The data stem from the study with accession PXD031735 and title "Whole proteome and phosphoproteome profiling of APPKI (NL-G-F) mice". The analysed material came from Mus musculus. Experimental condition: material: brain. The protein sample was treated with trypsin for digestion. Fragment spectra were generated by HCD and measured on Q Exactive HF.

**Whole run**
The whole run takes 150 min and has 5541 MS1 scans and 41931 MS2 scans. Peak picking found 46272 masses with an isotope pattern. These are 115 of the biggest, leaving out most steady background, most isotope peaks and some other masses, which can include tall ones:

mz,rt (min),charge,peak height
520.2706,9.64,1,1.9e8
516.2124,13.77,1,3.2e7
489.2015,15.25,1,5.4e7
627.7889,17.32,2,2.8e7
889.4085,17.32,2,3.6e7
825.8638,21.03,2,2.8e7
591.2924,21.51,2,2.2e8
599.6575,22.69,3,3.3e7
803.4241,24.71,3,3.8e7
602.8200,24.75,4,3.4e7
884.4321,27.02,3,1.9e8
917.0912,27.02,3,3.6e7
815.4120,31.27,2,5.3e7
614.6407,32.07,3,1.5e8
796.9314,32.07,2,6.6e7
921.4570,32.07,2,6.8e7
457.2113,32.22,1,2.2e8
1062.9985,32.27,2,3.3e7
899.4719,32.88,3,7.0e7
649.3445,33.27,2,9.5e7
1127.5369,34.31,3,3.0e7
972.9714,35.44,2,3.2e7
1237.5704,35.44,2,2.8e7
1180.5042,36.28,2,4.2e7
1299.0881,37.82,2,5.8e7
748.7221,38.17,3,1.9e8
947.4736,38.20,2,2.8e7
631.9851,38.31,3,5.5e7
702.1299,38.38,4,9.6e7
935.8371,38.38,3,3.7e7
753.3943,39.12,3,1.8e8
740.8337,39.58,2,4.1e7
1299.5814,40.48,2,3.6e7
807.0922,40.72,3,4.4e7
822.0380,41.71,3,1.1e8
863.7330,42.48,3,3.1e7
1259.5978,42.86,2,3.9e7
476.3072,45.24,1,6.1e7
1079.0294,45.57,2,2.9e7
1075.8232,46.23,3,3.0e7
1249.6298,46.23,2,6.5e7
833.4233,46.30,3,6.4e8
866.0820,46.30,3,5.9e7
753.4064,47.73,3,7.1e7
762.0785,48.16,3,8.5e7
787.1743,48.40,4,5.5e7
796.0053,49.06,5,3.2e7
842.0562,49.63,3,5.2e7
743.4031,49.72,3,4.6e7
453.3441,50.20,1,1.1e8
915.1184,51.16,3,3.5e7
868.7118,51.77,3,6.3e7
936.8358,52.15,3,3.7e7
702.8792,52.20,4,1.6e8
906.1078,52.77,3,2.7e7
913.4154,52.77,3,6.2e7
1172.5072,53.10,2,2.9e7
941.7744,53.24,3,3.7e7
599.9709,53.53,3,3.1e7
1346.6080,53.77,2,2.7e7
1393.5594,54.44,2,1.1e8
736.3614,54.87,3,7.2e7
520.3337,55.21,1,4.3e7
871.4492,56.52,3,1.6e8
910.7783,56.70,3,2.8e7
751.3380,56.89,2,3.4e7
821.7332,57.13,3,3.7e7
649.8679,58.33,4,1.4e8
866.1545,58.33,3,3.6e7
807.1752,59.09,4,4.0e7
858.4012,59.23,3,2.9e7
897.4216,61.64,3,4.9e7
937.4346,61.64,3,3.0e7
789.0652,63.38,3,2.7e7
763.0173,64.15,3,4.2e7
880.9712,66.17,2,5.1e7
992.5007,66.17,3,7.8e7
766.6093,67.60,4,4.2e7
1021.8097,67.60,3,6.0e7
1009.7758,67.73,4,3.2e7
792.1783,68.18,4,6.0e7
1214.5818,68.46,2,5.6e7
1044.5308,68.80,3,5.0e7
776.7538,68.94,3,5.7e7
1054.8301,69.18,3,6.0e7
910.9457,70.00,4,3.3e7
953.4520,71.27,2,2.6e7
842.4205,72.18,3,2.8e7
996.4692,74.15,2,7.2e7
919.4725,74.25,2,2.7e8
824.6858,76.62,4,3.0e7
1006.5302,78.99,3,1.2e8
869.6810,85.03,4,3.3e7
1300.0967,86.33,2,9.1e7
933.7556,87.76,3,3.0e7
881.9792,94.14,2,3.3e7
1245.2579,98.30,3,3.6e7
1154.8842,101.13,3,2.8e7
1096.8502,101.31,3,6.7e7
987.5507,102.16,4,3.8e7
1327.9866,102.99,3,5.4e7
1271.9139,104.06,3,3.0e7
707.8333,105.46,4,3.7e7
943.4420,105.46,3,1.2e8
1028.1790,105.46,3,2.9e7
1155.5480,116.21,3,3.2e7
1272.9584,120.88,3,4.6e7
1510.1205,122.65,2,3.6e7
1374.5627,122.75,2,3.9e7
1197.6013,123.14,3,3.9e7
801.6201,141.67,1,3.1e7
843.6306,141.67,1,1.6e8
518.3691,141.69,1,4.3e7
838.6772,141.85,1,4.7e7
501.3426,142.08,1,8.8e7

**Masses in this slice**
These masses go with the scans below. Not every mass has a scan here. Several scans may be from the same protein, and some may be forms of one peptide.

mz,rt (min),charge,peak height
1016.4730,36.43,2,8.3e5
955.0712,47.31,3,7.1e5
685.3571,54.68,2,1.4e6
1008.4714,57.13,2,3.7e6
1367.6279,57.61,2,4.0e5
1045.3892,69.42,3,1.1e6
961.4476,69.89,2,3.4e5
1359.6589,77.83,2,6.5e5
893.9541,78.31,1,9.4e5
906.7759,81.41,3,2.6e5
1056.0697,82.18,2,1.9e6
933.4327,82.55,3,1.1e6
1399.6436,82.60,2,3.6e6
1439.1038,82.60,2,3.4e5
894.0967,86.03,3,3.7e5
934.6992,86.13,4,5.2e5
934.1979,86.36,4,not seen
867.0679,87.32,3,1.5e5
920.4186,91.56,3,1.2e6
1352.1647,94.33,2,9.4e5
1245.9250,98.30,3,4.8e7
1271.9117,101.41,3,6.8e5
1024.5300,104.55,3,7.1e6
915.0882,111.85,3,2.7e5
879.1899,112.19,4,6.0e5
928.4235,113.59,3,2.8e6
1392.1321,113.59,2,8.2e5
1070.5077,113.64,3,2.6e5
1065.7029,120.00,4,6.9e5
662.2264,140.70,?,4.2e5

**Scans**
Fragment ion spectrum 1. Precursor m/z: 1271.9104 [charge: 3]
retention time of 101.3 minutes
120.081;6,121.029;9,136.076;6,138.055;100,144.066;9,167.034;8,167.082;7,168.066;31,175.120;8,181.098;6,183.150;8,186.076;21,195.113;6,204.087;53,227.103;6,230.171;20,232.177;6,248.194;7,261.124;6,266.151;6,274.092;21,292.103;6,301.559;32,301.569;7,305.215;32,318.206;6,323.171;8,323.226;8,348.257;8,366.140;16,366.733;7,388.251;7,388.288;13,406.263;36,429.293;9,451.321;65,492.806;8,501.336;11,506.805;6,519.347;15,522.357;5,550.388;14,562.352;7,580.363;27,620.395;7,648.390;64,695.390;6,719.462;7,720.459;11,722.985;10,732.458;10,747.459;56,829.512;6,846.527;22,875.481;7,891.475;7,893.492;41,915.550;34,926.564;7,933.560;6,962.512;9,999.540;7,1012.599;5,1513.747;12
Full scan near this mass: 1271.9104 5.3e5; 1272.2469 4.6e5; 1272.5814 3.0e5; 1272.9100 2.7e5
ID: [TMTpro]-TLEVVSPS[Phospho]QS[Phospho]VTGSAGHTPYYQS[Phospho]PTDEK[TMTpro]
Conf.: toss-up
Alternative assignments: [TMTpro]-TLEVVSPS[Phospho]QSVT[Phospho]GSAGHTPYYQS[Phospho]PTDEK[TMTpro] - long shot; [TMTpro]-TLEVVSPSQS[Phospho]VT[Phospho]GSAGHTPYYQS[Phospho]PTDEK[TMTpro] - long shot
Same sequence; the site is what is uncertain.
What each peak is (best match): 136.08 -> Y immonium, 261.12 -> PY internal, 305.22 -> cleaved tag, 406.26 -> b1, 451.32 -> y1, 501.34 -> b2-H2O, 519.35 -> b2, 562.35 -> y2-H2O, 580.36 -> y2, 620.40 -> a3, 648.39 -> b3, 695.39 -> y3, 719.46 -> a4, 747.46 -> b4, 846.53 -> b5, 875.48 -> y5-H2O, 893.49 -> y5, 915.55 -> b6-H2O, 933.56 -> b6, 962.51 -> y6-H3PO4, 1012.60 -> b7-H2O, 1513.75 -> y10-H3PO4

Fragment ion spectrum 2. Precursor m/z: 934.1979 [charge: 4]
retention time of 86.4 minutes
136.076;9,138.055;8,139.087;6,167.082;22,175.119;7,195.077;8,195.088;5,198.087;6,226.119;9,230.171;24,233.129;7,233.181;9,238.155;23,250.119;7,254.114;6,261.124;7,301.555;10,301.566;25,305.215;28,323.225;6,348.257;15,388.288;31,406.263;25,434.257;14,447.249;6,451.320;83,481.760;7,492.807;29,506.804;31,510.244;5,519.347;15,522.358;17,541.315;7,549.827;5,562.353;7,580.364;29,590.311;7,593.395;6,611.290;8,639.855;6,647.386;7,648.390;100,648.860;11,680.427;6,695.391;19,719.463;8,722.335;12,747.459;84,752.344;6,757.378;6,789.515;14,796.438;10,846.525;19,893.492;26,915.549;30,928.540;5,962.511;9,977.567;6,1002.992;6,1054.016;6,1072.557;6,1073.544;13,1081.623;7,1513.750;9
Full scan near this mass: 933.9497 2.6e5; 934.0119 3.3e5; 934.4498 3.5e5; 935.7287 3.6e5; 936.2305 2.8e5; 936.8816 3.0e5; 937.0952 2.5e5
ID: [TMTpro]-TLEVVS[Phospho]PSQSVTGSAGHTPYYQS[Phospho]PTDEK[TMTpro]
Conf.: very likely
Alternative assignments: none close
What each peak is: 136.08 -> Y immonium, 195.09 -> GH internal, 233.13 -> PY-CO internal, 261.12 -> PY internal, 305.22 -> cleaved tag, 406.26 -> b1, 447.25 -> y5²⁺, 451.32 -> y1, 481.76 -> y6-H3PO4²⁺, 519.35 -> b2, 562.35 -> y2-H2O, 580.36 -> y2, 648.39 -> b3, 695.39 -> y3, 719.46 -> a4, 747.46 -> b4, 757.38 -> y10-H3PO4²⁺, 796.44 -> y4, 846.53 -> b5, 893.49 -> y5, 915.55 -> b6-H3PO4, 962.51 -> y6-H3PO4, 1002.99 -> b17-NH3²⁺, 1513.75 -> y10-H3PO4

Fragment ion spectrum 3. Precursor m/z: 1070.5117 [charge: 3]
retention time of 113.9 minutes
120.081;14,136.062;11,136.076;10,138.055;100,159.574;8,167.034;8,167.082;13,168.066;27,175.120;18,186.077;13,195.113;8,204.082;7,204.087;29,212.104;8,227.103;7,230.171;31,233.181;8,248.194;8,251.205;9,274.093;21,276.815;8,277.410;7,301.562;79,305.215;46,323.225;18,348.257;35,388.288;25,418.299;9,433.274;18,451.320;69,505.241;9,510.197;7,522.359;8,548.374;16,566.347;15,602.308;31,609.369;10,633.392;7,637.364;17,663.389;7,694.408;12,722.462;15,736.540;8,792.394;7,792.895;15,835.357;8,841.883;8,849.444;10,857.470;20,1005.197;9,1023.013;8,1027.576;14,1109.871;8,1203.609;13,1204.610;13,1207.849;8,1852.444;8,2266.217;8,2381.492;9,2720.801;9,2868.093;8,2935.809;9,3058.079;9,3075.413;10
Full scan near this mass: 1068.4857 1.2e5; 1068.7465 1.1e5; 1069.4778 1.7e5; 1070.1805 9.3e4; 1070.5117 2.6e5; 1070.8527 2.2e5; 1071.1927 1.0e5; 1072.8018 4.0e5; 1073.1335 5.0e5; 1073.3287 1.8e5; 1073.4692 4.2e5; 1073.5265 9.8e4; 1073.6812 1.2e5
ID: [TMTpro]-QGFPDRES[Phospho]PVS[Phospho]DLTSTGLYQDK[TMTpro] as its M+1 isotope
Conf.: toss-up
Alternative assignments: [TMTpro]-QGFPDRES[Phospho]PVSDLTS[Phospho]TGLYQDK[TMTpro] as its M+1 isotope - long shot; [TMTpro]-QGFPDRES[Phospho]PVSDLT[Phospho]STGLYQDK[TMTpro] as its M+1 isotope - long shot; [TMTpro]-QGFPDRES[Phospho]PVSDLTST[Phospho]GLYQDK[TMTpro] as its M+1 isotope - long shot
Same sequence; the site is what is uncertain.
What each peak is (best match): 120.08 -> F immonium, 136.08 -> Y immonium, 305.22 -> cleaved tag, 433.27 -> b1, 451.32 -> y1, 566.35 -> y2, 602.31 -> b8-H3PO4²⁺, 609.37 -> a3, 637.36 -> b3, 694.41 -> y3, 849.44 -> b5, 857.47 -> y4, 1027.58 -> y6, 1203.61 -> b8-H3PO4, 1204.61 -> b8-H3PO4 13C

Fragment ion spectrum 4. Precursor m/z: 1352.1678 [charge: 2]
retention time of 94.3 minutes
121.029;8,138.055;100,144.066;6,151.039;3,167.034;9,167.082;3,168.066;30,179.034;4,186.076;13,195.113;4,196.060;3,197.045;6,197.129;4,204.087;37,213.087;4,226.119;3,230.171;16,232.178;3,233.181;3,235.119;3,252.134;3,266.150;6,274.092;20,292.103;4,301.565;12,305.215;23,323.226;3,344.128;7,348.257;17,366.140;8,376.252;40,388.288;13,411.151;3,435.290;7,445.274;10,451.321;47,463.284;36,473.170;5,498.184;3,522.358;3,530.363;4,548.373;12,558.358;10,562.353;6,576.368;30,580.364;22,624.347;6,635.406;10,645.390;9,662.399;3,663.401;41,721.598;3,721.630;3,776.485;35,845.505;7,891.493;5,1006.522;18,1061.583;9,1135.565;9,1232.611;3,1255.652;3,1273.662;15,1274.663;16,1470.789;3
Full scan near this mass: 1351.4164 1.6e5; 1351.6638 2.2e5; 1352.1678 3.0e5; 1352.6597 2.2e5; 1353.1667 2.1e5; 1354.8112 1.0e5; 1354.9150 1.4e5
ID: [TMTpro]-ASLSPMDEPVPDSES[Phospho]PVEK[TMTpro] as its M+1 isotope
Conf.: very likely
Alternative assignments: none close
What each peak is: 197.13 -> PV internal, 213.09 -> PD internal, 305.22 -> cleaved tag, 344.13 -> PMD internal, 348.26 -> a1, 376.25 -> b1, 435.29 -> a2, 445.27 -> b2-H2O, 451.32 -> y1, 463.28 -> b2, 473.17 -> PMDE internal, 548.37 -> a3, 558.36 -> b3-H2O, 562.35 -> y2-H2O, 576.37 -> b3, 580.36 -> y2, 635.41 -> a4, 645.39 -> b4-H2O, 662.40 -> y3-NH3, 663.40 -> b4, 776.49 -> y4, 845.51 -> y5-H3PO4, 891.49 -> b6, 1006.52 -> b7, 1061.58 -> y7-H3PO4, 1135.57 -> b8, 1232.61 -> b9, 1273.66 -> y9-H3PO4, 1274.66 -> y9-H3PO4 13C

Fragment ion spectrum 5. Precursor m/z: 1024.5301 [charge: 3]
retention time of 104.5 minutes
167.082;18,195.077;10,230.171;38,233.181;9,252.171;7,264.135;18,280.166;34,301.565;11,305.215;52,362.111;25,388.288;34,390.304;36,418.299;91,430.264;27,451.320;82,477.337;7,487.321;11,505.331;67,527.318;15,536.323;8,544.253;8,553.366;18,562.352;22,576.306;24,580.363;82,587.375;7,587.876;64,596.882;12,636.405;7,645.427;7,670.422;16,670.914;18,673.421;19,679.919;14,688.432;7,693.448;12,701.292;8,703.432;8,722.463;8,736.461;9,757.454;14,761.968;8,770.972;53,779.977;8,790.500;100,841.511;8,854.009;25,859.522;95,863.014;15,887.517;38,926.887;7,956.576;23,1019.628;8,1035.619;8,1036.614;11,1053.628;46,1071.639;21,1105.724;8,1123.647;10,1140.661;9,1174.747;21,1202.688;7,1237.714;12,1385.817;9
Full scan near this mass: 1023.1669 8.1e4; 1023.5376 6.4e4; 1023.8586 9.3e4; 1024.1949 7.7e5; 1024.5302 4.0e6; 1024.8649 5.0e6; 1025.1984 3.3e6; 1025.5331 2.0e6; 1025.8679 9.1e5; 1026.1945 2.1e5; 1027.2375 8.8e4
ID: [TMTpro]-LSPAK[TMTpro]S[Phospho]PSLS[Phospho]PSPPS[Phospho]PIEK[TMTpro]
Conf.: very likely
Alternative assignments: [TMTpro]-LSPAK[TMTpro]S[Phospho]PSLSPS[Phospho]PPS[Phospho]PIEK[TMTpro] - long shot
Same sequence; the site is what is uncertain.
What each peak is (best match): 305.22 -> cleaved tag, 362.11 -> PPS[Phospho] internal, 390.30 -> a1, 418.30 -> b1, 430.26 -> y5-H3PO4²⁺, 451.32 -> y1, 477.34 -> a2, 487.32 -> b2-H2O, 505.33 -> b2, 527.32 -> y7-H3PO4²⁺, 553.37 -> b5²⁺, 562.35 -> y2-H2O, 576.31 -> y7²⁺, 580.36 -> y2, 587.88 -> b6-H3PO4²⁺, 636.41 -> b7-H3PO4²⁺, 645.43 -> a4, 673.42 -> b4, 679.92 -> b8-H3PO4²⁺, 688.43 -> SPAK[TMTpro] internal, 693.45 -> y3, 701.29 -> PPS[Phospho]PIE internal, 736.46 -> b9-H3PO4²⁺, 790.50 -> y4, 859.52 -> y5-H3PO4, 956.58 -> y6-H3PO4, 1053.63 -> y7-H3PO4, 1105.72 -> b5, 1140.66 -> y8-H3PO4, 1174.75 -> b6-H3PO4, 1237.71 -> y9-H3PO4

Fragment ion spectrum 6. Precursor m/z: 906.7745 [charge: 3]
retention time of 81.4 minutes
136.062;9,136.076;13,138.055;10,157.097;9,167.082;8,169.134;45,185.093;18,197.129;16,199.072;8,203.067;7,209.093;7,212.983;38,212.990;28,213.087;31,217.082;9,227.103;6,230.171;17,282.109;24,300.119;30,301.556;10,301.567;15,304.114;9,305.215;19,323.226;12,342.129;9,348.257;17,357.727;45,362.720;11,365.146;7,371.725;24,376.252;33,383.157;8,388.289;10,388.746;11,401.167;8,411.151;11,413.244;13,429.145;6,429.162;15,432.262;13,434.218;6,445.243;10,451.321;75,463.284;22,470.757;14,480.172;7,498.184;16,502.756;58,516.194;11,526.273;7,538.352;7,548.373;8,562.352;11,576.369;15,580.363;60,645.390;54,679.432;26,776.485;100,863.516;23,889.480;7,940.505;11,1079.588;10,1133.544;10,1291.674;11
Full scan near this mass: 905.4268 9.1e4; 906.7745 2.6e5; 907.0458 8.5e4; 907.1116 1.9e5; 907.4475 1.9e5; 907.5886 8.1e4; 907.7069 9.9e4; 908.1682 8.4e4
ID: [TMTpro]-ASLS[Phospho]PM[Oxidation]DEPVPDSESPVEK[TMTpro]
Conf.: near certain
Alternative assignments: none close
What each peak is: 157.10 -> SP-CO internal, 167.08 -> SP-H2O internal, 169.13 -> PV-CO internal, 185.09 -> SP internal, 197.13 -> PV internal, 199.07 -> SE-H2O internal, 203.07 -> DS internal, 209.09 -> EP-H2O internal, 213.09 -> PD internal, 217.08 -> SE internal, 227.10 -> EP internal, 282.11 -> PDS-H2O internal, 300.12 -> PDS internal, 304.11 -> SES internal, 305.22 -> cleaved tag, 342.13 -> DEP internal, 348.26 -> a1, 376.25 -> b1, 388.75 -> y4²⁺, 401.17 -> SESP internal, 429.16 -> PDSE internal, 432.26 -> y5²⁺, 451.32 -> y1, 463.28 -> b2, 516.19 -> PDSES internal, 548.37 -> a3, 562.35 -> y2-H2O, 576.37 -> b3, 580.36 -> y2, 645.39 -> b4-H3PO4, 679.43 -> y3, 776.49 -> y4, 863.52 -> y5, 889.48 -> b6-H3PO4, 1079.59 -> y7, 1133.54 -> b8-H3PO4, 1291.67 -> y9

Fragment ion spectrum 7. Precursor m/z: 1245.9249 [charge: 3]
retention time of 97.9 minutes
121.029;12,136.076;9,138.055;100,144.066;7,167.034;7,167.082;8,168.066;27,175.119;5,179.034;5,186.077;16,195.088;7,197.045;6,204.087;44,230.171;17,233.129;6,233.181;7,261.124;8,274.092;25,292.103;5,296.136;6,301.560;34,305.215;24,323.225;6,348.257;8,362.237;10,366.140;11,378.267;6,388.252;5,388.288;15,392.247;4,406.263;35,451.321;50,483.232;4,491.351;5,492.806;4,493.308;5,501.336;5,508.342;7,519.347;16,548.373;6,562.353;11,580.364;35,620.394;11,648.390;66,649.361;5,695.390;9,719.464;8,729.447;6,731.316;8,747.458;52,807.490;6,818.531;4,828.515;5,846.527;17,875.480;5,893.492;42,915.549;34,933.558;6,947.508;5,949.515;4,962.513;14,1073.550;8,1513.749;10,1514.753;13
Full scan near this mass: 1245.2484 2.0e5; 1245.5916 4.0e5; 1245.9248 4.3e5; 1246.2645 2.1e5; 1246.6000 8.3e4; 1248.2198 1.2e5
ID: [TMTpro]-TLEVVSPSQSVTGSAGHT[Phospho]PYYQS[Phospho]PTDEK[TMTpro] as its M+2 isotope
Conf.: toss-up
Alternative assignments: [TMTpro]-TLEVVSPS[Phospho]QSVTGSAGHTPYYQS[Phospho]PTDEK[TMTpro] as its M+2 isotope - long shot; [TMTpro]-TLEVVS[Phospho]PSQSVTGSAGHTPYYQS[Phospho]PTDEK[TMTpro] as its M+2 isotope - long shot; [TMTpro]-TLEVVSPSQS[Phospho]VTGSAGHTPYYQS[Phospho]PTDEK[TMTpro] as its M+2 isotope - long shot
Same sequence; the site is what is uncertain.
What each peak is (best match): 136.08 -> Y immonium, 195.09 -> GH internal, 233.13 -> PY-CO internal, 261.12 -> PY internal, 305.22 -> cleaved tag, 378.27 -> a1, 406.26 -> b1, 451.32 -> y1, 491.35 -> a2, 501.34 -> b2-H2O, 519.35 -> b2, 562.35 -> y2-H2O, 580.36 -> y2, 620.39 -> a3, 648.39 -> b3, 695.39 -> y3, 719.46 -> a4, 729.45 -> b4-H2O, 747.46 -> b4, 818.53 -> a5, 828.52 -> b5-H2O, 846.53 -> b5, 875.48 -> y5-H2O, 893.49 -> y5, 915.55 -> b6-H2O, 933.56 -> b6, 962.51 -> y6-H3PO4, 1513.75 -> y10-H3PO4, 1514.75 -> y10-H3PO4 13C

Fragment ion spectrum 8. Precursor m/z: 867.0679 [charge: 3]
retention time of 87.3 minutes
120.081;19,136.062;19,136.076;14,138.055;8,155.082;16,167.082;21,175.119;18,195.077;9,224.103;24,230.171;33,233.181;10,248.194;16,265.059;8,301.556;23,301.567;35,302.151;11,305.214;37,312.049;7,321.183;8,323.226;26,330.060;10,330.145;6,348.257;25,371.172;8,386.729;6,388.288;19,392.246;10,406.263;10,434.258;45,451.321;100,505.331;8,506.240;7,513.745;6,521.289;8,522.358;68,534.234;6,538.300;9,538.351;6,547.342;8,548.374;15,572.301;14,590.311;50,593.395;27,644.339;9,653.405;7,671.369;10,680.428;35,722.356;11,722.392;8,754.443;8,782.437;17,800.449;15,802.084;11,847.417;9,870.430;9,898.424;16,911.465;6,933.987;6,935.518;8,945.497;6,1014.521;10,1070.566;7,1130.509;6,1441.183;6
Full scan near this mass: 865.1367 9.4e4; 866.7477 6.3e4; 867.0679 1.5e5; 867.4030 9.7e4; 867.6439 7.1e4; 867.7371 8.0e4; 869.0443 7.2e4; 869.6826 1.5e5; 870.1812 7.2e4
ID: [TMTpro]-ESS[Phospho]PLYS[Phospho]PGFSDSTSAAK[TMTpro]
Conf.: very likely
Alternative assignments: [TMTpro]-ESS[Phospho]PLY[Phospho]SPGFSDSTSAAK[TMTpro] - long shot
Same sequence; the site is what is uncertain.
What each peak is (best match): 120.08 -> F immonium, 136.08 -> Y immonium, 155.08 -> PG internal, 265.06 -> S[Phospho]P internal, 302.15 -> PGF internal, 305.21 -> cleaved tag, 406.26 -> a1, 434.26 -> b1, 451.32 -> y1, 505.33 -> y2-NH3, 521.29 -> b2, 522.36 -> y2, 590.31 -> b3-H3PO4, 593.40 -> y3, 680.43 -> y4, 800.45 -> b5-H3PO4, 870.43 -> a5, 898.42 -> b5, 1070.57 -> y8, 1130.51 -> b7-H3PO4

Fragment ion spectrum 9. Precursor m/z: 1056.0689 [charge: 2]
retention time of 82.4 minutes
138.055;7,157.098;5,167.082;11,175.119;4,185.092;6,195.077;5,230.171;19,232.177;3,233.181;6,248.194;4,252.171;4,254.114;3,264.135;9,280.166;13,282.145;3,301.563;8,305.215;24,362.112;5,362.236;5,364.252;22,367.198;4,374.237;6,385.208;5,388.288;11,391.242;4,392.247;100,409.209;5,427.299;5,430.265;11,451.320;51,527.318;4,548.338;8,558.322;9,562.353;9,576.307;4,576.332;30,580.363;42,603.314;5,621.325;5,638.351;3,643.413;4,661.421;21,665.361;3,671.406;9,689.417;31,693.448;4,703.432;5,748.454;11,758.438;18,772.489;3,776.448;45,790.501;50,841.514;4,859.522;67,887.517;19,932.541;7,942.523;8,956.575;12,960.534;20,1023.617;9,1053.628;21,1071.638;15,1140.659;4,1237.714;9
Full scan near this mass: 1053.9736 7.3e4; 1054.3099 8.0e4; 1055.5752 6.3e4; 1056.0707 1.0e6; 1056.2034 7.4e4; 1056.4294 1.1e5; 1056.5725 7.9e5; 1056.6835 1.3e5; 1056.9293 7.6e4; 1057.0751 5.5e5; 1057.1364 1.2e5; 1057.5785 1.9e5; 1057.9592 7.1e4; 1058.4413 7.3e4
Against scan 5, the neutral mass is about 960.45 Da lighter. Recurring here: that scan's y1, y2, y3, y4 and y7²⁺.
ID: [TMTpro]-SPSLSPSPPS[Phospho]PIEK[TMTpro]
Conf.: near certain
Alternative assignments: none close
What each peak is: 157.10 -> PS-CO internal, 167.08 -> PS-H2O internal, 185.09 -> PS internal, 264.14 -> PSP-H2O internal, 282.15 -> PSP internal, 305.22 -> cleaved tag, 362.11 -> PPS[Phospho] internal, 364.25 -> a1, 385.21 -> PSLS internal, 392.25 -> b1, 451.32 -> y1, 527.32 -> y7-H3PO4²⁺, 548.34 -> a3, 558.32 -> b3-H2O, 562.35 -> y2-H2O, 576.31 -> y7²⁺, 576.33 -> b3, 580.36 -> y2, 661.42 -> a4, 671.41 -> b4-H2O, 689.42 -> b4, 693.45 -> y3, 748.45 -> a5, 758.44 -> b5-H2O, 772.49 -> y4-H2O, 776.45 -> b5, 790.50 -> y4, 859.52 -> y5-H3PO4, 932.54 -> a7, 942.52 -> b7-H2O, 956.58 -> y6-H3PO4, 960.53 -> b7, 1053.63 -> y7-H3PO4, 1140.66 -> y8-H3PO4, 1237.71 -> y9-H3PO4

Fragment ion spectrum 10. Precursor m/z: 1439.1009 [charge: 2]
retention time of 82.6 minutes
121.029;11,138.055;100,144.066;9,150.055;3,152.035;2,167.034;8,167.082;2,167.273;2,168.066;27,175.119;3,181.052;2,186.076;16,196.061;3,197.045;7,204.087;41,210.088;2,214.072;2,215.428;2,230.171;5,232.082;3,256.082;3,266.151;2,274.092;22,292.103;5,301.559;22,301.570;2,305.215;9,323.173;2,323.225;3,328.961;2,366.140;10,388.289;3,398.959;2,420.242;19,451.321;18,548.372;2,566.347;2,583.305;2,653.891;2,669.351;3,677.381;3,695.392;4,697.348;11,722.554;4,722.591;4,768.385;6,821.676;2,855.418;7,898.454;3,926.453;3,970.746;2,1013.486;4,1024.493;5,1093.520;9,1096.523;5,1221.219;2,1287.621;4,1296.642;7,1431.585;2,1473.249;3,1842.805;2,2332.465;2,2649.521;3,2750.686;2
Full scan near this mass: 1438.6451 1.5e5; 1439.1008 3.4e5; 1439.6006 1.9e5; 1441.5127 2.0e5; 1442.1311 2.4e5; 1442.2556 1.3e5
ID: [TMTpro]-DYNASASTIS[Phospho]PPS[Phospho]S[Phospho]MEEDK[TMTpro]
Conf.: likely
Alternative assignments: [TMTpro]-DYNASAST[Phospho]ISPPS[Phospho]S[Phospho]MEEDK[TMTpro] - long shot
Same sequence; the site is what is uncertain.
What each peak is (best match): 305.22 -> cleaved tag, 420.24 -> b1, 451.32 -> y1, 566.35 -> y2, 583.31 -> b2, 669.35 -> a3, 677.38 -> y3-H2O, 695.39 -> y3, 697.35 -> b3, 768.39 -> b4, 855.42 -> b5, 898.45 -> a6, 926.45 -> b6, 1013.49 -> b7, 1024.49 -> y6-H3PO4, 1096.52 -> b8-H2O, 1296.64 -> b10-H3PO4

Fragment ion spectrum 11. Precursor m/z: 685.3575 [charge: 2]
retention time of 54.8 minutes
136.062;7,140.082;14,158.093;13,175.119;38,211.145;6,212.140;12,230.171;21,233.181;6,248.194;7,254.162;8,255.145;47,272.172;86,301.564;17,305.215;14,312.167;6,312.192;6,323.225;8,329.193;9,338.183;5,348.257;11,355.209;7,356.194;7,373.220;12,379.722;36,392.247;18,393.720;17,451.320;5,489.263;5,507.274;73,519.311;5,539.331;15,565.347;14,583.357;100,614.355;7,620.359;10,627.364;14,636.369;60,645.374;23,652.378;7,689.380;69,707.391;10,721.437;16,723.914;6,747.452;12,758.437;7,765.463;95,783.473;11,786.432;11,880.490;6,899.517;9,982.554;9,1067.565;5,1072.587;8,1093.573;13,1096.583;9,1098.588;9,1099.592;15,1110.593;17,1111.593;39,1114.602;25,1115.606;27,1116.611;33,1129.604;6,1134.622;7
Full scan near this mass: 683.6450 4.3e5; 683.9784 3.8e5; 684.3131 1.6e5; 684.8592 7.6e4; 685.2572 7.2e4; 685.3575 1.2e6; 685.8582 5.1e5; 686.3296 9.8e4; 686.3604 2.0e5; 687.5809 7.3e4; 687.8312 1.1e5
ID: [TMTpro]-SDIS[Phospho]PLTPR
Conf.: near certain
Alternative assignments: none close
What each peak is: 158.09 -> y1-NH3, 175.12 -> y1, 211.15 -> PL internal, 254.16 -> y2-H2O, 255.15 -> y2-NH3, 272.17 -> y2, 305.22 -> cleaved tag, 312.19 -> PLT internal, 355.21 -> y3-H2O, 356.19 -> y3-NH3, 373.22 -> y3, 392.25 -> b1, 489.26 -> b2-H2O, 507.27 -> b2, 565.35 -> y5-H2O, 583.36 -> y5, 620.36 -> b3, 636.37 -> precursor-H3PO4²⁺, 652.38 -> y6-H3PO4, 689.38 -> b4-H3PO4, 765.46 -> y7-H3PO4, 786.43 -> b5-H3PO4, 880.49 -> y8-H3PO4, 899.52 -> b6-H3PO4

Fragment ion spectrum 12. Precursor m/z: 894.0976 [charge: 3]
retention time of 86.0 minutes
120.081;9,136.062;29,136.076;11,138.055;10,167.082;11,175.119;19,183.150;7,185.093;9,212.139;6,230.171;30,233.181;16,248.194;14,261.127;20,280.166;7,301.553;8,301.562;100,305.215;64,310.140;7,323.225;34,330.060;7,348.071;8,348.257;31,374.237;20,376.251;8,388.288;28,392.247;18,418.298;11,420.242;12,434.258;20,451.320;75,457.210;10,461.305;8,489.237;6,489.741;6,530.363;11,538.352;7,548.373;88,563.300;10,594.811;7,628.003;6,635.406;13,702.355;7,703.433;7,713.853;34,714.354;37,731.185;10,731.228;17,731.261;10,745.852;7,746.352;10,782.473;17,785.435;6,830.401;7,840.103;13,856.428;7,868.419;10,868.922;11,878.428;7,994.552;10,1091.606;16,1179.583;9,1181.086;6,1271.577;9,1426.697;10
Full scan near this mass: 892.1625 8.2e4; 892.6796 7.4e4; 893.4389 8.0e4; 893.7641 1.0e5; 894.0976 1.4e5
ID: [+304.2071]-EEC[+58.0055]PRPM[+15.9949]SIS[+79.9663]PPDFSPK[+304.2071] as its M+1 isotope
Conf.: likely
Alternative assignments: [+304.2071]-EEC[+58.0055]PRPM[+15.9949]S[+79.9663]ISPPDFSPK[+304.2071] as its M+1 isotope - long shot
Same sequence; the site is what is uncertain.
What each peak is (best match): 120.08 -> F immonium, 305.22 -> cleaved tag, 310.14 -> PPD internal, 434.26 -> b1, 451.32 -> y1, 457.21 -> PPDF internal, 489.24 -> b5²⁺, 489.74 -> b5²⁺ 13C, 530.36 -> y2-H2O, 548.37 -> y2, 563.30 -> b2, 635.41 -> y3, 745.85 -> b10-H3PO4²⁺, 746.35 -> b10-H3PO4²⁺ 13C, 782.47 -> y4, 994.55 -> y6, 1091.61 -> y7

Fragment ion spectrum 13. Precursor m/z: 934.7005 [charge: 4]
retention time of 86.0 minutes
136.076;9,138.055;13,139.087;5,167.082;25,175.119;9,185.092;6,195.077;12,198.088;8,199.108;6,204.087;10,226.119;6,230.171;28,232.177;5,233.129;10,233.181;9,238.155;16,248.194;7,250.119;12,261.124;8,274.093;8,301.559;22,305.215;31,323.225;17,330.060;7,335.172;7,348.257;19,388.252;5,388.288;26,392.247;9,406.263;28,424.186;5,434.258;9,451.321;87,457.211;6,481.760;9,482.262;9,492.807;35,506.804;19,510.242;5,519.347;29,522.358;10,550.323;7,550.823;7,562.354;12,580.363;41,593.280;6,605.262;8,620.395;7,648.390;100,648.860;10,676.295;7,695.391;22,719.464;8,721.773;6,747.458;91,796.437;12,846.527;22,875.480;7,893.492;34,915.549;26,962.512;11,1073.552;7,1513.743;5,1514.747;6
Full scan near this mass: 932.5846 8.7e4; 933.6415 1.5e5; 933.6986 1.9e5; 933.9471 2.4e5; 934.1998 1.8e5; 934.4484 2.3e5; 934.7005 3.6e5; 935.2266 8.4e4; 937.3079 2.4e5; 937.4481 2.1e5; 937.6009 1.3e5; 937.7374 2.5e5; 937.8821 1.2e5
ID: [TMTpro]-TLEVVS[Phospho]PSQSVTGSAGHTPYYQS[Phospho]PTDEK[TMTpro] as its M+2 isotope
Conf.: very likely
Alternative assignments: none close
What each peak is: 136.08 -> Y immonium, 167.08 -> PS-H2O internal, 185.09 -> PS internal, 199.11 -> TP internal, 233.13 -> PY-CO internal, 261.12 -> PY internal, 305.22 -> cleaved tag, 406.26 -> b1, 424.19 -> PYY internal, 451.32 -> y1, 481.76 -> y6-H3PO4²⁺, 482.26 -> y6-H3PO4²⁺ 13C, 519.35 -> b2, 562.35 -> y2-H2O, 580.36 -> y2, 620.40 -> a3, 648.39 -> b3, 695.39 -> y3, 719.46 -> a4, 747.46 -> b4, 796.44 -> y4, 846.53 -> b5, 875.48 -> y5-H2O, 893.49 -> y5, 915.55 -> b6-H3PO4, 962.51 -> y6-H3PO4, 1513.74 -> y10-H3PO4, 1514.75 -> y10-H3PO4 13C

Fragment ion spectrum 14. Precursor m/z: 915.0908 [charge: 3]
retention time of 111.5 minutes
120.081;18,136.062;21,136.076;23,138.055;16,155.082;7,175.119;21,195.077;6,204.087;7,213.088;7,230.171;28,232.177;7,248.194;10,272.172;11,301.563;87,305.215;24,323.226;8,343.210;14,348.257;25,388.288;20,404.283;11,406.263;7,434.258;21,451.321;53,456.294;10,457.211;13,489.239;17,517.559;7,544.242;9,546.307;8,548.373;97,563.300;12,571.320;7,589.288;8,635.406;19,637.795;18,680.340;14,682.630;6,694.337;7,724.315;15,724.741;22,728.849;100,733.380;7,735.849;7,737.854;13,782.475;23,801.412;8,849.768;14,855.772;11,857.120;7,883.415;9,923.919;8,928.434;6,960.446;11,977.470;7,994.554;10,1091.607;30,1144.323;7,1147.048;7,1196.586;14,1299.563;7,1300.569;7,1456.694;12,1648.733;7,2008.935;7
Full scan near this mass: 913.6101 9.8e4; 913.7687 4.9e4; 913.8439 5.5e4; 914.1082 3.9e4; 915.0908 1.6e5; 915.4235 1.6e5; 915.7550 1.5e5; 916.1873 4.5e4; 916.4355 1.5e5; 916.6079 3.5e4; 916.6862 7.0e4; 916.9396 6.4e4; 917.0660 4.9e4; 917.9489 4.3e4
ID: [+304.2071]-EEC[+58.0055]PRPMS[+79.9663]IS[+79.9663]PPDFSPK[+304.2071]
Conf.: very likely
Alternative assignments: none close
What each peak is: 120.08 -> F immonium, 305.22 -> cleaved tag, 406.26 -> a1, 434.26 -> b1, 451.32 -> y1, 457.21 -> PPDF internal, 489.24 -> b5²⁺, 544.24 -> PPDFS internal, 546.31 -> y7²⁺, 548.37 -> y2, 563.30 -> b2, 635.41 -> y3, 637.80 -> b8-H3PO4²⁺, 694.34 -> b9-H3PO4²⁺, 724.32 -> b3, 782.48 -> y4, 960.45 -> b5-NH3, 977.47 -> b5, 994.55 -> y6, 1091.61 -> y7

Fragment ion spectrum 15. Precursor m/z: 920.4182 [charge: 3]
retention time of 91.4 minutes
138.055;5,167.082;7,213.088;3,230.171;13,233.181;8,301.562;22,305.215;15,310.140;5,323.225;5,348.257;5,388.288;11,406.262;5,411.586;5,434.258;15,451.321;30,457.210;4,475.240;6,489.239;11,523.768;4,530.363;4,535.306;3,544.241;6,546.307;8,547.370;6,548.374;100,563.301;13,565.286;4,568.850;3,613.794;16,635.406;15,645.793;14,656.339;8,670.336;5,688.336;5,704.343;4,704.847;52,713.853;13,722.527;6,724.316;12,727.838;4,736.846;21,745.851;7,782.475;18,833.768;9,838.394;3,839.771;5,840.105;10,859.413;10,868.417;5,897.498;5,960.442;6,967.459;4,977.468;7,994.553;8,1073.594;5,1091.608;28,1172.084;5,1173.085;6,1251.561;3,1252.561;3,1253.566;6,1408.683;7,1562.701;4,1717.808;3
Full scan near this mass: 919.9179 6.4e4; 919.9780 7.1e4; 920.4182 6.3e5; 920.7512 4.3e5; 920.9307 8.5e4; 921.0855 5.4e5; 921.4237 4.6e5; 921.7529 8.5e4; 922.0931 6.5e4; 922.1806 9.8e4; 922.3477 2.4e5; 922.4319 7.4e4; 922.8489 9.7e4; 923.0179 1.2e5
Relative to scan 14, the neutral mass is about 15.98 Da heavier. The peaks in common include that scan's b5²⁺, y1, y2, y3, y4, y6, y7 and y7²⁺.
ID: [+304.2071]-EEC[+58.0055]PRPM[+15.9949]S[+79.9663]IS[+79.9663]PPDFSPK[+304.2071]
Conf.: very likely
Alternative assignments: none close
What each peak is: 213.09 -> PD internal, 305.22 -> cleaved tag, 310.14 -> PPD internal, 406.26 -> a1, 434.26 -> b1, 451.32 -> y1, 457.21 -> PPDF internal, 489.24 -> b5²⁺, 530.36 -> y2-H2O, 535.31 -> a2, 544.24 -> PPDFS internal, 546.31 -> y7²⁺, 548.37 -> y2, 563.30 -> b2, 635.41 -> y3, 645.79 -> b8-H3PO4²⁺, 724.32 -> b3, 782.48 -> y4, 897.50 -> y5, 960.44 -> b5-NH3, 977.47 -> b5, 994.55 -> y6, 1073.59 -> y7-H2O, 1091.61 -> y7

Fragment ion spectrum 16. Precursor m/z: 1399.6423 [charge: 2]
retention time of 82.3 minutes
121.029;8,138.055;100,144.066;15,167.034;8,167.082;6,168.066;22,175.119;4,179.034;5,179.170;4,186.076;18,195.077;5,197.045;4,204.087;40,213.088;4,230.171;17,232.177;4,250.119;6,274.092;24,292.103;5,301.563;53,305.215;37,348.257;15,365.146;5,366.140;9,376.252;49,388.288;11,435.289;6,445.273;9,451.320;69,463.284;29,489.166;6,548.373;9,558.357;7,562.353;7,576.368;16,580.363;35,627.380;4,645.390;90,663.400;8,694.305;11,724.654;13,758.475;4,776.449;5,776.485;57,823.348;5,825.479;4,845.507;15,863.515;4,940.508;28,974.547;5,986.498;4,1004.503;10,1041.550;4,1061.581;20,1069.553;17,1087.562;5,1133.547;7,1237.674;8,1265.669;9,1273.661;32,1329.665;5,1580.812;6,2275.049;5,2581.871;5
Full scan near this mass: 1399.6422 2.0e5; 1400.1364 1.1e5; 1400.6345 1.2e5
Compared with scan 6, the neutral mass is about 79.97 Da heavier. The peaks in common include scan 6's b1, b2, b3, y1, y2 and y4.
ID: [TMTpro]-ASLS[Phospho]PM[Oxidation]DEPVPDSES[Phospho]PVEK[TMTpro]
Conf.: very likely
Alternative assignments: none close
What each peak is: 213.09 -> PD internal, 305.22 -> cleaved tag, 348.26 -> a1, 376.25 -> b1, 435.29 -> a2, 445.27 -> b2-H2O, 451.32 -> y1, 463.28 -> b2, 489.17 -> PM[Oxidation]DE internal, 548.37 -> a3, 558.36 -> b3-H2O, 562.35 -> y2-H2O, 576.37 -> b3, 580.36 -> y2, 645.39 -> b4-H3PO4, 758.48 -> y4-H2O, 776.49 -> y4, 845.51 -> y5-H3PO4, 974.55 -> y6-H3PO4, 1004.50 -> b7-H3PO4, 1061.58 -> y7-H3PO4, 1133.55 -> b8-H3PO4, 1273.66 -> y9-H3PO4, 1329.67 -> b10-H3PO4

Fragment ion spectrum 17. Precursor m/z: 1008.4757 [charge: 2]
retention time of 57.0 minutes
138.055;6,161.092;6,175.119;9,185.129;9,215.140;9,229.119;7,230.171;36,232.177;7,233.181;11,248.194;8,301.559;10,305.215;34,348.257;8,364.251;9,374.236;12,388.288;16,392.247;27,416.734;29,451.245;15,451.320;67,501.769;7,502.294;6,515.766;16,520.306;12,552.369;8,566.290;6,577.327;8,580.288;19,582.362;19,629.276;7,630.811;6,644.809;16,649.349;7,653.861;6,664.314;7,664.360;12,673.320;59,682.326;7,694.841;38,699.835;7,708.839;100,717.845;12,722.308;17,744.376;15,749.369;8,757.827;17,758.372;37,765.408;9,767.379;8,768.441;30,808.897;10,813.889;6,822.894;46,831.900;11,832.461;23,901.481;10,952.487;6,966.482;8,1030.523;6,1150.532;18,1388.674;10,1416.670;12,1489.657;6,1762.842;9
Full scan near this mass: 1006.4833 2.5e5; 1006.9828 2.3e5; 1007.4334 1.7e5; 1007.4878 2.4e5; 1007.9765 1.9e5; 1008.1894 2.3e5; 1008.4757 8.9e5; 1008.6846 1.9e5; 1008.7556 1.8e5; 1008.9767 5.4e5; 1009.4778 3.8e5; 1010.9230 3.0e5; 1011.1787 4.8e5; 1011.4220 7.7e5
ID: [TMTpro]-SQGSTSNS[Phospho]DWMK[TMTpro]
Conf.: very likely
Alternative assignments: none close
What each peak is: 305.22 -> cleaved tag, 364.25 -> a1, 392.25 -> b1, 451.32 -> y1, 502.29 -> b2-H2O, 520.31 -> b2, 577.33 -> b3, 582.36 -> y2, 664.36 -> b4, 699.84 -> y10-H3PO4²⁺, 765.41 -> b5, 768.44 -> y3, 952.49 -> y5-H3PO4, 966.48 -> b7, 1150.53 -> b9-H3PO4

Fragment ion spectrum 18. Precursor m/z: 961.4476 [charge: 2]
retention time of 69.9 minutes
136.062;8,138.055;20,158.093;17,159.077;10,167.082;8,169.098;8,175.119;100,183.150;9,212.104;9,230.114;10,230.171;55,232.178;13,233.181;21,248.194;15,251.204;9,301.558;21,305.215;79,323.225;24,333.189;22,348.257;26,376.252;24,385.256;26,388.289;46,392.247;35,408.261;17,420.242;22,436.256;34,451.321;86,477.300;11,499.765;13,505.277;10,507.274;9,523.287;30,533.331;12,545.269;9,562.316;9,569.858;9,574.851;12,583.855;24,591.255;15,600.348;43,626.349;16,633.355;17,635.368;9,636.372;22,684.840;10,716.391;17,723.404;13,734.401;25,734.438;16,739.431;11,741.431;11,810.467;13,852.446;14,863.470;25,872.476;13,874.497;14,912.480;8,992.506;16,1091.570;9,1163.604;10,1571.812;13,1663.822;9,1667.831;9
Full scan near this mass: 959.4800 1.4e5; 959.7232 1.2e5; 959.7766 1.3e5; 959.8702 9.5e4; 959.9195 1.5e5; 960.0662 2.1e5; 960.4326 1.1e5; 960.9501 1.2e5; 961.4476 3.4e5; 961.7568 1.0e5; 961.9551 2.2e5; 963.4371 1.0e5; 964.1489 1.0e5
ID: [TMTpro]-MSISEGT[Phospho]VS[Phospho]DK[TMTpro]
Conf.: near certain
Alternative assignments: none close
What each peak is: 305.22 -> cleaved tag, 408.26 -> a1, 436.26 -> b1, 451.32 -> y1, 505.28 -> b2-H2O, 523.29 -> b2, 635.37 -> y3-H3PO4, 636.37 -> b3, 723.40 -> b4, 734.44 -> y4-H3PO4, 852.45 -> b5, 992.51 -> b7-H3PO4, 1091.57 -> b8-H3PO4

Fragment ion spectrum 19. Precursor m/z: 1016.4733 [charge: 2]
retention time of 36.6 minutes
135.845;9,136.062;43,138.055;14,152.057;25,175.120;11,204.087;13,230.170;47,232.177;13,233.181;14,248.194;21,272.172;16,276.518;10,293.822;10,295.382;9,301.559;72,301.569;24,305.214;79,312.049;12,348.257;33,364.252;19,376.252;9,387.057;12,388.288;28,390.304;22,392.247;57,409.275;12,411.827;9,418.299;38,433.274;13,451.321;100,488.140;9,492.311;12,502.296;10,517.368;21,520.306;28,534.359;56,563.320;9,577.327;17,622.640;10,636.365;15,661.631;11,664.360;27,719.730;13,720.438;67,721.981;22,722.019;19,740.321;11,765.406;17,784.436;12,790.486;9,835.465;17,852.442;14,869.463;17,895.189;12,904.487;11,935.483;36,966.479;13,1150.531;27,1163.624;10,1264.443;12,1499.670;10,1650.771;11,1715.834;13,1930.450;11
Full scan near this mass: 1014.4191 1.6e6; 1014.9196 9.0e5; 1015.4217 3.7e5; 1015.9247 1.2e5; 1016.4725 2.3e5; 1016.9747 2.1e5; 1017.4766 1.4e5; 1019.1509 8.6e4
Against scan 17, the neutral mass is about 16.00 Da heavier. Shared peaks include that scan's b1, b2, b3, b4, b5, b7 and y1. Shifted by that mass: that scan's y3 to 784.44.
ID: [TMTpro]-SQGSTSNS[Phospho]DWM[Oxidation]K[TMTpro]
Conf.: near certain
Alternative assignments: none close
What each peak is: 305.21 -> cleaved tag, 364.25 -> a1, 392.25 -> b1, 451.32 -> y1, 492.31 -> a2, 502.30 -> b2-H2O, 520.31 -> b2, 534.36 -> y2-CH4SO, 577.33 -> b3, 636.37 -> a4, 664.36 -> b4, 720.44 -> y3-CH4SO, 765.41 -> b5, 784.44 -> y3, 835.47 -> y4-CH4SO, 852.44 -> b6, 966.48 -> b7, 1150.53 -> b9-H3PO4

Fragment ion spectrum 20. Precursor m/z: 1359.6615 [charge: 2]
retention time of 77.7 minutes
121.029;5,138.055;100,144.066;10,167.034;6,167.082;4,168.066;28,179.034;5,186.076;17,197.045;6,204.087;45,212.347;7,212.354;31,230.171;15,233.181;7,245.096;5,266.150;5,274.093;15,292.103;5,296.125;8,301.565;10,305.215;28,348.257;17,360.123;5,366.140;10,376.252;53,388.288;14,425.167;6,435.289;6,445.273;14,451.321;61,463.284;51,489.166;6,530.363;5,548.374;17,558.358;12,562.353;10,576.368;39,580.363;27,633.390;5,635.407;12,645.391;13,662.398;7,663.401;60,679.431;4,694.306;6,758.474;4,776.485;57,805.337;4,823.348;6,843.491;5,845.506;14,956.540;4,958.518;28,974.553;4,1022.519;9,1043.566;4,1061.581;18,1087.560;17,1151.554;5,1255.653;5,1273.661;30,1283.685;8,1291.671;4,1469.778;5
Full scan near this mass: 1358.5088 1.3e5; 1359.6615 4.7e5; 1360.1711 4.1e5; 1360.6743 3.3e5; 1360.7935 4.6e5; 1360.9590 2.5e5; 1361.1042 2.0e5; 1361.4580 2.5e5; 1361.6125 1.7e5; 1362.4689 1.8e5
The same neutral mass as scan 6, in a different charge state, but 4 min earlier. A modification may sit on another residue here, which would move the fragments between the two sites. Recurring here: scan 6's b1, b2, b3, y1, y2, y3 and y4.
ID: [TMTpro]-ASLSPM[Oxidation]DEPVPDSES[Phospho]PVEK[TMTpro]
Conf.: near certain
Alternative assignments: none close
What each peak is: 245.10 -> PM[Oxidation] internal, 305.22 -> cleaved tag, 348.26 -> a1, 360.12 -> PM[Oxidation]D internal, 376.25 -> b1, 435.29 -> a2, 445.27 -> b2-H2O, 451.32 -> y1, 463.28 -> b2, 489.17 -> PM[Oxidation]DE internal, 548.37 -> a3, 558.36 -> b3-H2O, 562.35 -> y2-H2O, 576.37 -> b3, 580.36 -> y2, 635.41 -> a4, 645.39 -> b4-H2O, 663.40 -> b4, 679.43 -> y3, 758.47 -> y4-H2O, 776.49 -> y4, 843.49 -> b6-CH4SO, 845.51 -> y5-H3PO4, 958.52 -> b7-CH4SO, 974.55 -> y6-H3PO4, 1022.52 -> b7, 1061.58 -> y7-H3PO4, 1087.56 -> b8-CH4SO, 1151.55 -> b8, 1273.66 -> y9-H3PO4, 1283.69 -> b10-CH4SO, 1469.78 -> y11-H3PO4

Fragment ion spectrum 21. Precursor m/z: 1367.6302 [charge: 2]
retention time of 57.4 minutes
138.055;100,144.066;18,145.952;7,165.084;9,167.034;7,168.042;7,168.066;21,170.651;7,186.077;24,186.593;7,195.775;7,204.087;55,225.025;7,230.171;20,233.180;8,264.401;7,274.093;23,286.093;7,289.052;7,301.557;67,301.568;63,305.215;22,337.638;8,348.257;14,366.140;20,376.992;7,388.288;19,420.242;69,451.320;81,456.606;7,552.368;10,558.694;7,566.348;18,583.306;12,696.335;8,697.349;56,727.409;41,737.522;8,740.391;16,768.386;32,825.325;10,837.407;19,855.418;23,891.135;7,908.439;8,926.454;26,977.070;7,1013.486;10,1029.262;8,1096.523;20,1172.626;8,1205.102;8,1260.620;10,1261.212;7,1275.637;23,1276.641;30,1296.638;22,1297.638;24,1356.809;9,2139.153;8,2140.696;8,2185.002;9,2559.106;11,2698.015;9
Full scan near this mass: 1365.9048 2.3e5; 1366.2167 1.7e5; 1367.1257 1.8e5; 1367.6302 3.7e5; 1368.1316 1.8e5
ID: [TMTpro]-DYNASASTIS[Phospho]PPSSM[Oxidation]EEDK[TMTpro] as its M+1 isotope
Conf.: toss-up
Alternative assignments: [TMTpro]-DYNASASTISPPSS[Phospho]M[Oxidation]EEDK[TMTpro] as its M+1 isotope - long shot; [TMTpro]-DYNASAST[Phospho]ISPPSSM[Oxidation]EEDK[TMTpro] as its M+1 isotope - long shot; [TMTpro]-DYNASASTISPPS[Phospho]SM[Oxidation]EEDK[TMTpro] as its M+1 isotope - long shot
Same sequence; the site is what is uncertain.
What each peak is (best match): 305.22 -> cleaved tag, 420.24 -> b1, 451.32 -> y1, 566.35 -> y2, 583.31 -> b2, 697.35 -> b3, 740.39 -> a4, 768.39 -> b4, 837.41 -> b5-H2O, 855.42 -> b5, 908.44 -> b6-H2O, 926.45 -> b6, 1013.49 -> b7, 1096.52 -> b8-H2O, 1275.64 -> y9-CH4SO, 1276.64 -> y9-CH4SO 13C, 1296.64 -> b10-H3PO4, 1297.64 -> b10-H3PO4 13C

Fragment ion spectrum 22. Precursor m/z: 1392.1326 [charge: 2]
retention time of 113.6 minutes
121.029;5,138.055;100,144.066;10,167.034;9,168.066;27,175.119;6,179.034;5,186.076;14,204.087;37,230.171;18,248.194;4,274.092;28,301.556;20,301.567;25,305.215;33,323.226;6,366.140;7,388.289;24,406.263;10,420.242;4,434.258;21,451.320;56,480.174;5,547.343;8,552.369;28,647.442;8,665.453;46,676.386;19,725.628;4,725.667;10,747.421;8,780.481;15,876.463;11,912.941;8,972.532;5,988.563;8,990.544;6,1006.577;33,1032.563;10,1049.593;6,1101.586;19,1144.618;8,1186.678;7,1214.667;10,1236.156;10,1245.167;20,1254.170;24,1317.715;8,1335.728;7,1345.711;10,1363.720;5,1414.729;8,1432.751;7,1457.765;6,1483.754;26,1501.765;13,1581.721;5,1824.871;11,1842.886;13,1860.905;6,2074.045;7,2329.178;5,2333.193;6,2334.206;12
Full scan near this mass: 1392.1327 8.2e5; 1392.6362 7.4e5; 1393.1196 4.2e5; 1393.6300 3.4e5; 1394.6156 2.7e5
ID: [TMTpro]-ELEAERS[Phospho]LMS[Phospho]S[Phospho]PEDLTK[TMTpro]
Conf.: very likely
Alternative assignments: none close
What each peak is: 305.22 -> cleaved tag, 406.26 -> a1, 434.26 -> b1, 451.32 -> y1, 547.34 -> b2, 552.37 -> y2, 647.44 -> y3-H2O, 665.45 -> y3, 676.39 -> b3, 747.42 -> b4, 780.48 -> y4, 876.46 -> b5, 988.56 -> y6-H2O, 1006.58 -> y6, 1032.56 -> b6, 1101.59 -> b7-H3PO4, 1214.67 -> b8-H3PO4, 1345.71 -> b9-H3PO4

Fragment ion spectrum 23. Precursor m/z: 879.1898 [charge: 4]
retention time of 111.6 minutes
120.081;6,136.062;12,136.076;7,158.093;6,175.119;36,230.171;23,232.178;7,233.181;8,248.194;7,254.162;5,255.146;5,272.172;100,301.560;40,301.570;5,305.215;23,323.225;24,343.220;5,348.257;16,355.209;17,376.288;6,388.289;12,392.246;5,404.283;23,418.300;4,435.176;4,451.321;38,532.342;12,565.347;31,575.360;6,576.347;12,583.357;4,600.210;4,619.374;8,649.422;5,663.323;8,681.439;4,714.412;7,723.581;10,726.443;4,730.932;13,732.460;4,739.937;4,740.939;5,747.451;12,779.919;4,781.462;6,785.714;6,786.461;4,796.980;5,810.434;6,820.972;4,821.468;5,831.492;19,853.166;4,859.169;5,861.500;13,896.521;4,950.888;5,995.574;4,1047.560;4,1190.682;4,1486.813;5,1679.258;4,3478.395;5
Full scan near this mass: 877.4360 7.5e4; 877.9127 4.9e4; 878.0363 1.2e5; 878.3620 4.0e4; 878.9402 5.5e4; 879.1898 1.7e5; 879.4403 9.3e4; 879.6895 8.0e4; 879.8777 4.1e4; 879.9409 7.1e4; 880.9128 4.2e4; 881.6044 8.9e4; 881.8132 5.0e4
ID: [TMTpro]-VQSLEGEK[TMTpro]LS[Phospho]PK[TMTpro]S[Phospho]DIS[Phospho]PLT[Phospho]PR
Conf.: near certain
Alternative assignments: none close
What each peak is: 158.09 -> y1-NH3, 175.12 -> y1, 254.16 -> y2-H2O, 255.15 -> y2-NH3, 272.17 -> y2, 305.22 -> cleaved tag, 355.21 -> y3-H3PO4, 376.29 -> a1, 404.28 -> b1, 435.18 -> y3-H2O, 532.34 -> b2, 565.35 -> y5-H3PO4, 619.37 -> b3, 663.32 -> y5, 732.46 -> b4, 796.98 -> b9²⁺, 831.49 -> b10-H3PO4²⁺, 861.50 -> b5, 1047.56 -> b7

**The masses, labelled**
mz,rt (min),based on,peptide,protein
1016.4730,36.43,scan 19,[TMTpro]-SQGSTSNS[Phospho]DWM[Oxidation]K[TMTpro],Map1b
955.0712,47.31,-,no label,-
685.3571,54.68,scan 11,[TMTpro]-SDIS[Phospho]PLTPR,Map1b
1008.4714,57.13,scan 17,[TMTpro]-SQGSTSNS[Phospho]DWMK[TMTpro],Map1b
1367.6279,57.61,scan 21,[TMTpro]-DYNASASTIS[Phospho]PPSSM[Oxidation]EEDK[TMTpro] as its M+1 isotope (site uncertain),Map1b
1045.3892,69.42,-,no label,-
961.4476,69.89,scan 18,[TMTpro]-MSISEGT[Phospho]VS[Phospho]DK[TMTpro],Map1b
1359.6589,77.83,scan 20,[TMTpro]-ASLSPM[Oxidation]DEPVPDSES[Phospho]PVEK[TMTpro],Map1b
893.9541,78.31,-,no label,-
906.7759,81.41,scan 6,[TMTpro]-ASLS[Phospho]PM[Oxidation]DEPVPDSESPVEK[TMTpro],Map1b
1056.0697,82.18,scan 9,[TMTpro]-SPSLSPSPPS[Phospho]PIEK[TMTpro],Map1b
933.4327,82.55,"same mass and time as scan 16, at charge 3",[TMTpro]-ASLS[Phospho]PM[Oxidation]DEPVPDSES[Phospho]PVEK[TMTpro],Map1b
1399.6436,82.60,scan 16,[TMTpro]-ASLS[Phospho]PM[Oxidation]DEPVPDSES[Phospho]PVEK[TMTpro],Map1b
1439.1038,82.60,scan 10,[TMTpro]-DYNASASTIS[Phospho]PPS[Phospho]S[Phospho]MEEDK[TMTpro] (site uncertain),Map1b
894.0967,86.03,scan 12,[+304.2071]-EEC[+58.0055]PRPM[+15.9949]SIS[+79.9663]PPDFSPK[+304.2071] as its M+1 isotope (site uncertain),Map1b
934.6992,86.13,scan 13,[TMTpro]-TLEVVS[Phospho]PSQSVTGSAGHTPYYQS[Phospho]PTDEK[TMTpro] as its M+2 isotope,Map1b
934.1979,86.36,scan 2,[TMTpro]-TLEVVS[Phospho]PSQSVTGSAGHTPYYQS[Phospho]PTDEK[TMTpro],Map1b
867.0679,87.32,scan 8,[TMTpro]-ESS[Phospho]PLYS[Phospho]PGFSDSTSAAK[TMTpro] (site uncertain),Map1b
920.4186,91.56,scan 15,[+304.2071]-EEC[+58.0055]PRPM[+15.9949]S[+79.9663]IS[+79.9663]PPDFSPK[+304.2071],Map1b
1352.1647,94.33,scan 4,[TMTpro]-ASLSPMDEPVPDSES[Phospho]PVEK[TMTpro] as its M+1 isotope,Map1b
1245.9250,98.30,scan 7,[TMTpro]-TLEVVSPSQSVTGSAGHT[Phospho]PYYQS[Phospho]PTDEK[TMTpro] as its M+2 isotope (only a guess),"Map1b, if the peptide is right"
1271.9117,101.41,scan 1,[TMTpro]-TLEVVSPS[Phospho]QS[Phospho]VTGSAGHTPYYQS[Phospho]PTDEK[TMTpro] (site uncertain),Map1b
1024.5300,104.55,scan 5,[TMTpro]-LSPAK[TMTpro]S[Phospho]PSLS[Phospho]PSPPS[Phospho]PIEK[TMTpro] (site uncertain),Map1b
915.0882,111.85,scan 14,[+304.2071]-EEC[+58.0055]PRPMS[+79.9663]IS[+79.9663]PPDFSPK[+304.2071],Map1b
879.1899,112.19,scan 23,[TMTpro]-VQSLEGEK[TMTpro]LS[Phospho]PK[TMTpro]S[Phospho]DIS[Phospho]PLT[Phospho]PR,Map1b
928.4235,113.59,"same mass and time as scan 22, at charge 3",[TMTpro]-ELEAERS[Phospho]LMS[Phospho]S[Phospho]PEDLTK[TMTpro],Map1b
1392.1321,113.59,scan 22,[TMTpro]-ELEAERS[Phospho]LMS[Phospho]S[Phospho]PEDLTK[TMTpro],Map1b
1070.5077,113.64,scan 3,[TMTpro]-QGFPDRES[Phospho]PVS[Phospho]DLTSTGLYQDK[TMTpro] as its M+1 isotope (site uncertain),Map1b
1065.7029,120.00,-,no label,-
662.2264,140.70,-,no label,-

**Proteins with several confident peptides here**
- Scans 1, 2, 3, 4, 5, 6, 8, 9, 10, 11, 12, 13, 14, 15, 16, 17, 18, 19, 20, 21, 22 and 23: 13 peptides of Microtubule-associated protein 1B (Map1b, P14873). These scans cover residues 336-347, 819-835, 1195-1213, 1246-1264, 1312-1339, 1370-1388, 1431-1452, 1515-1525, 1607-1623 and 1766-1804 of its 2464 residues. Scan 7 may belong here too.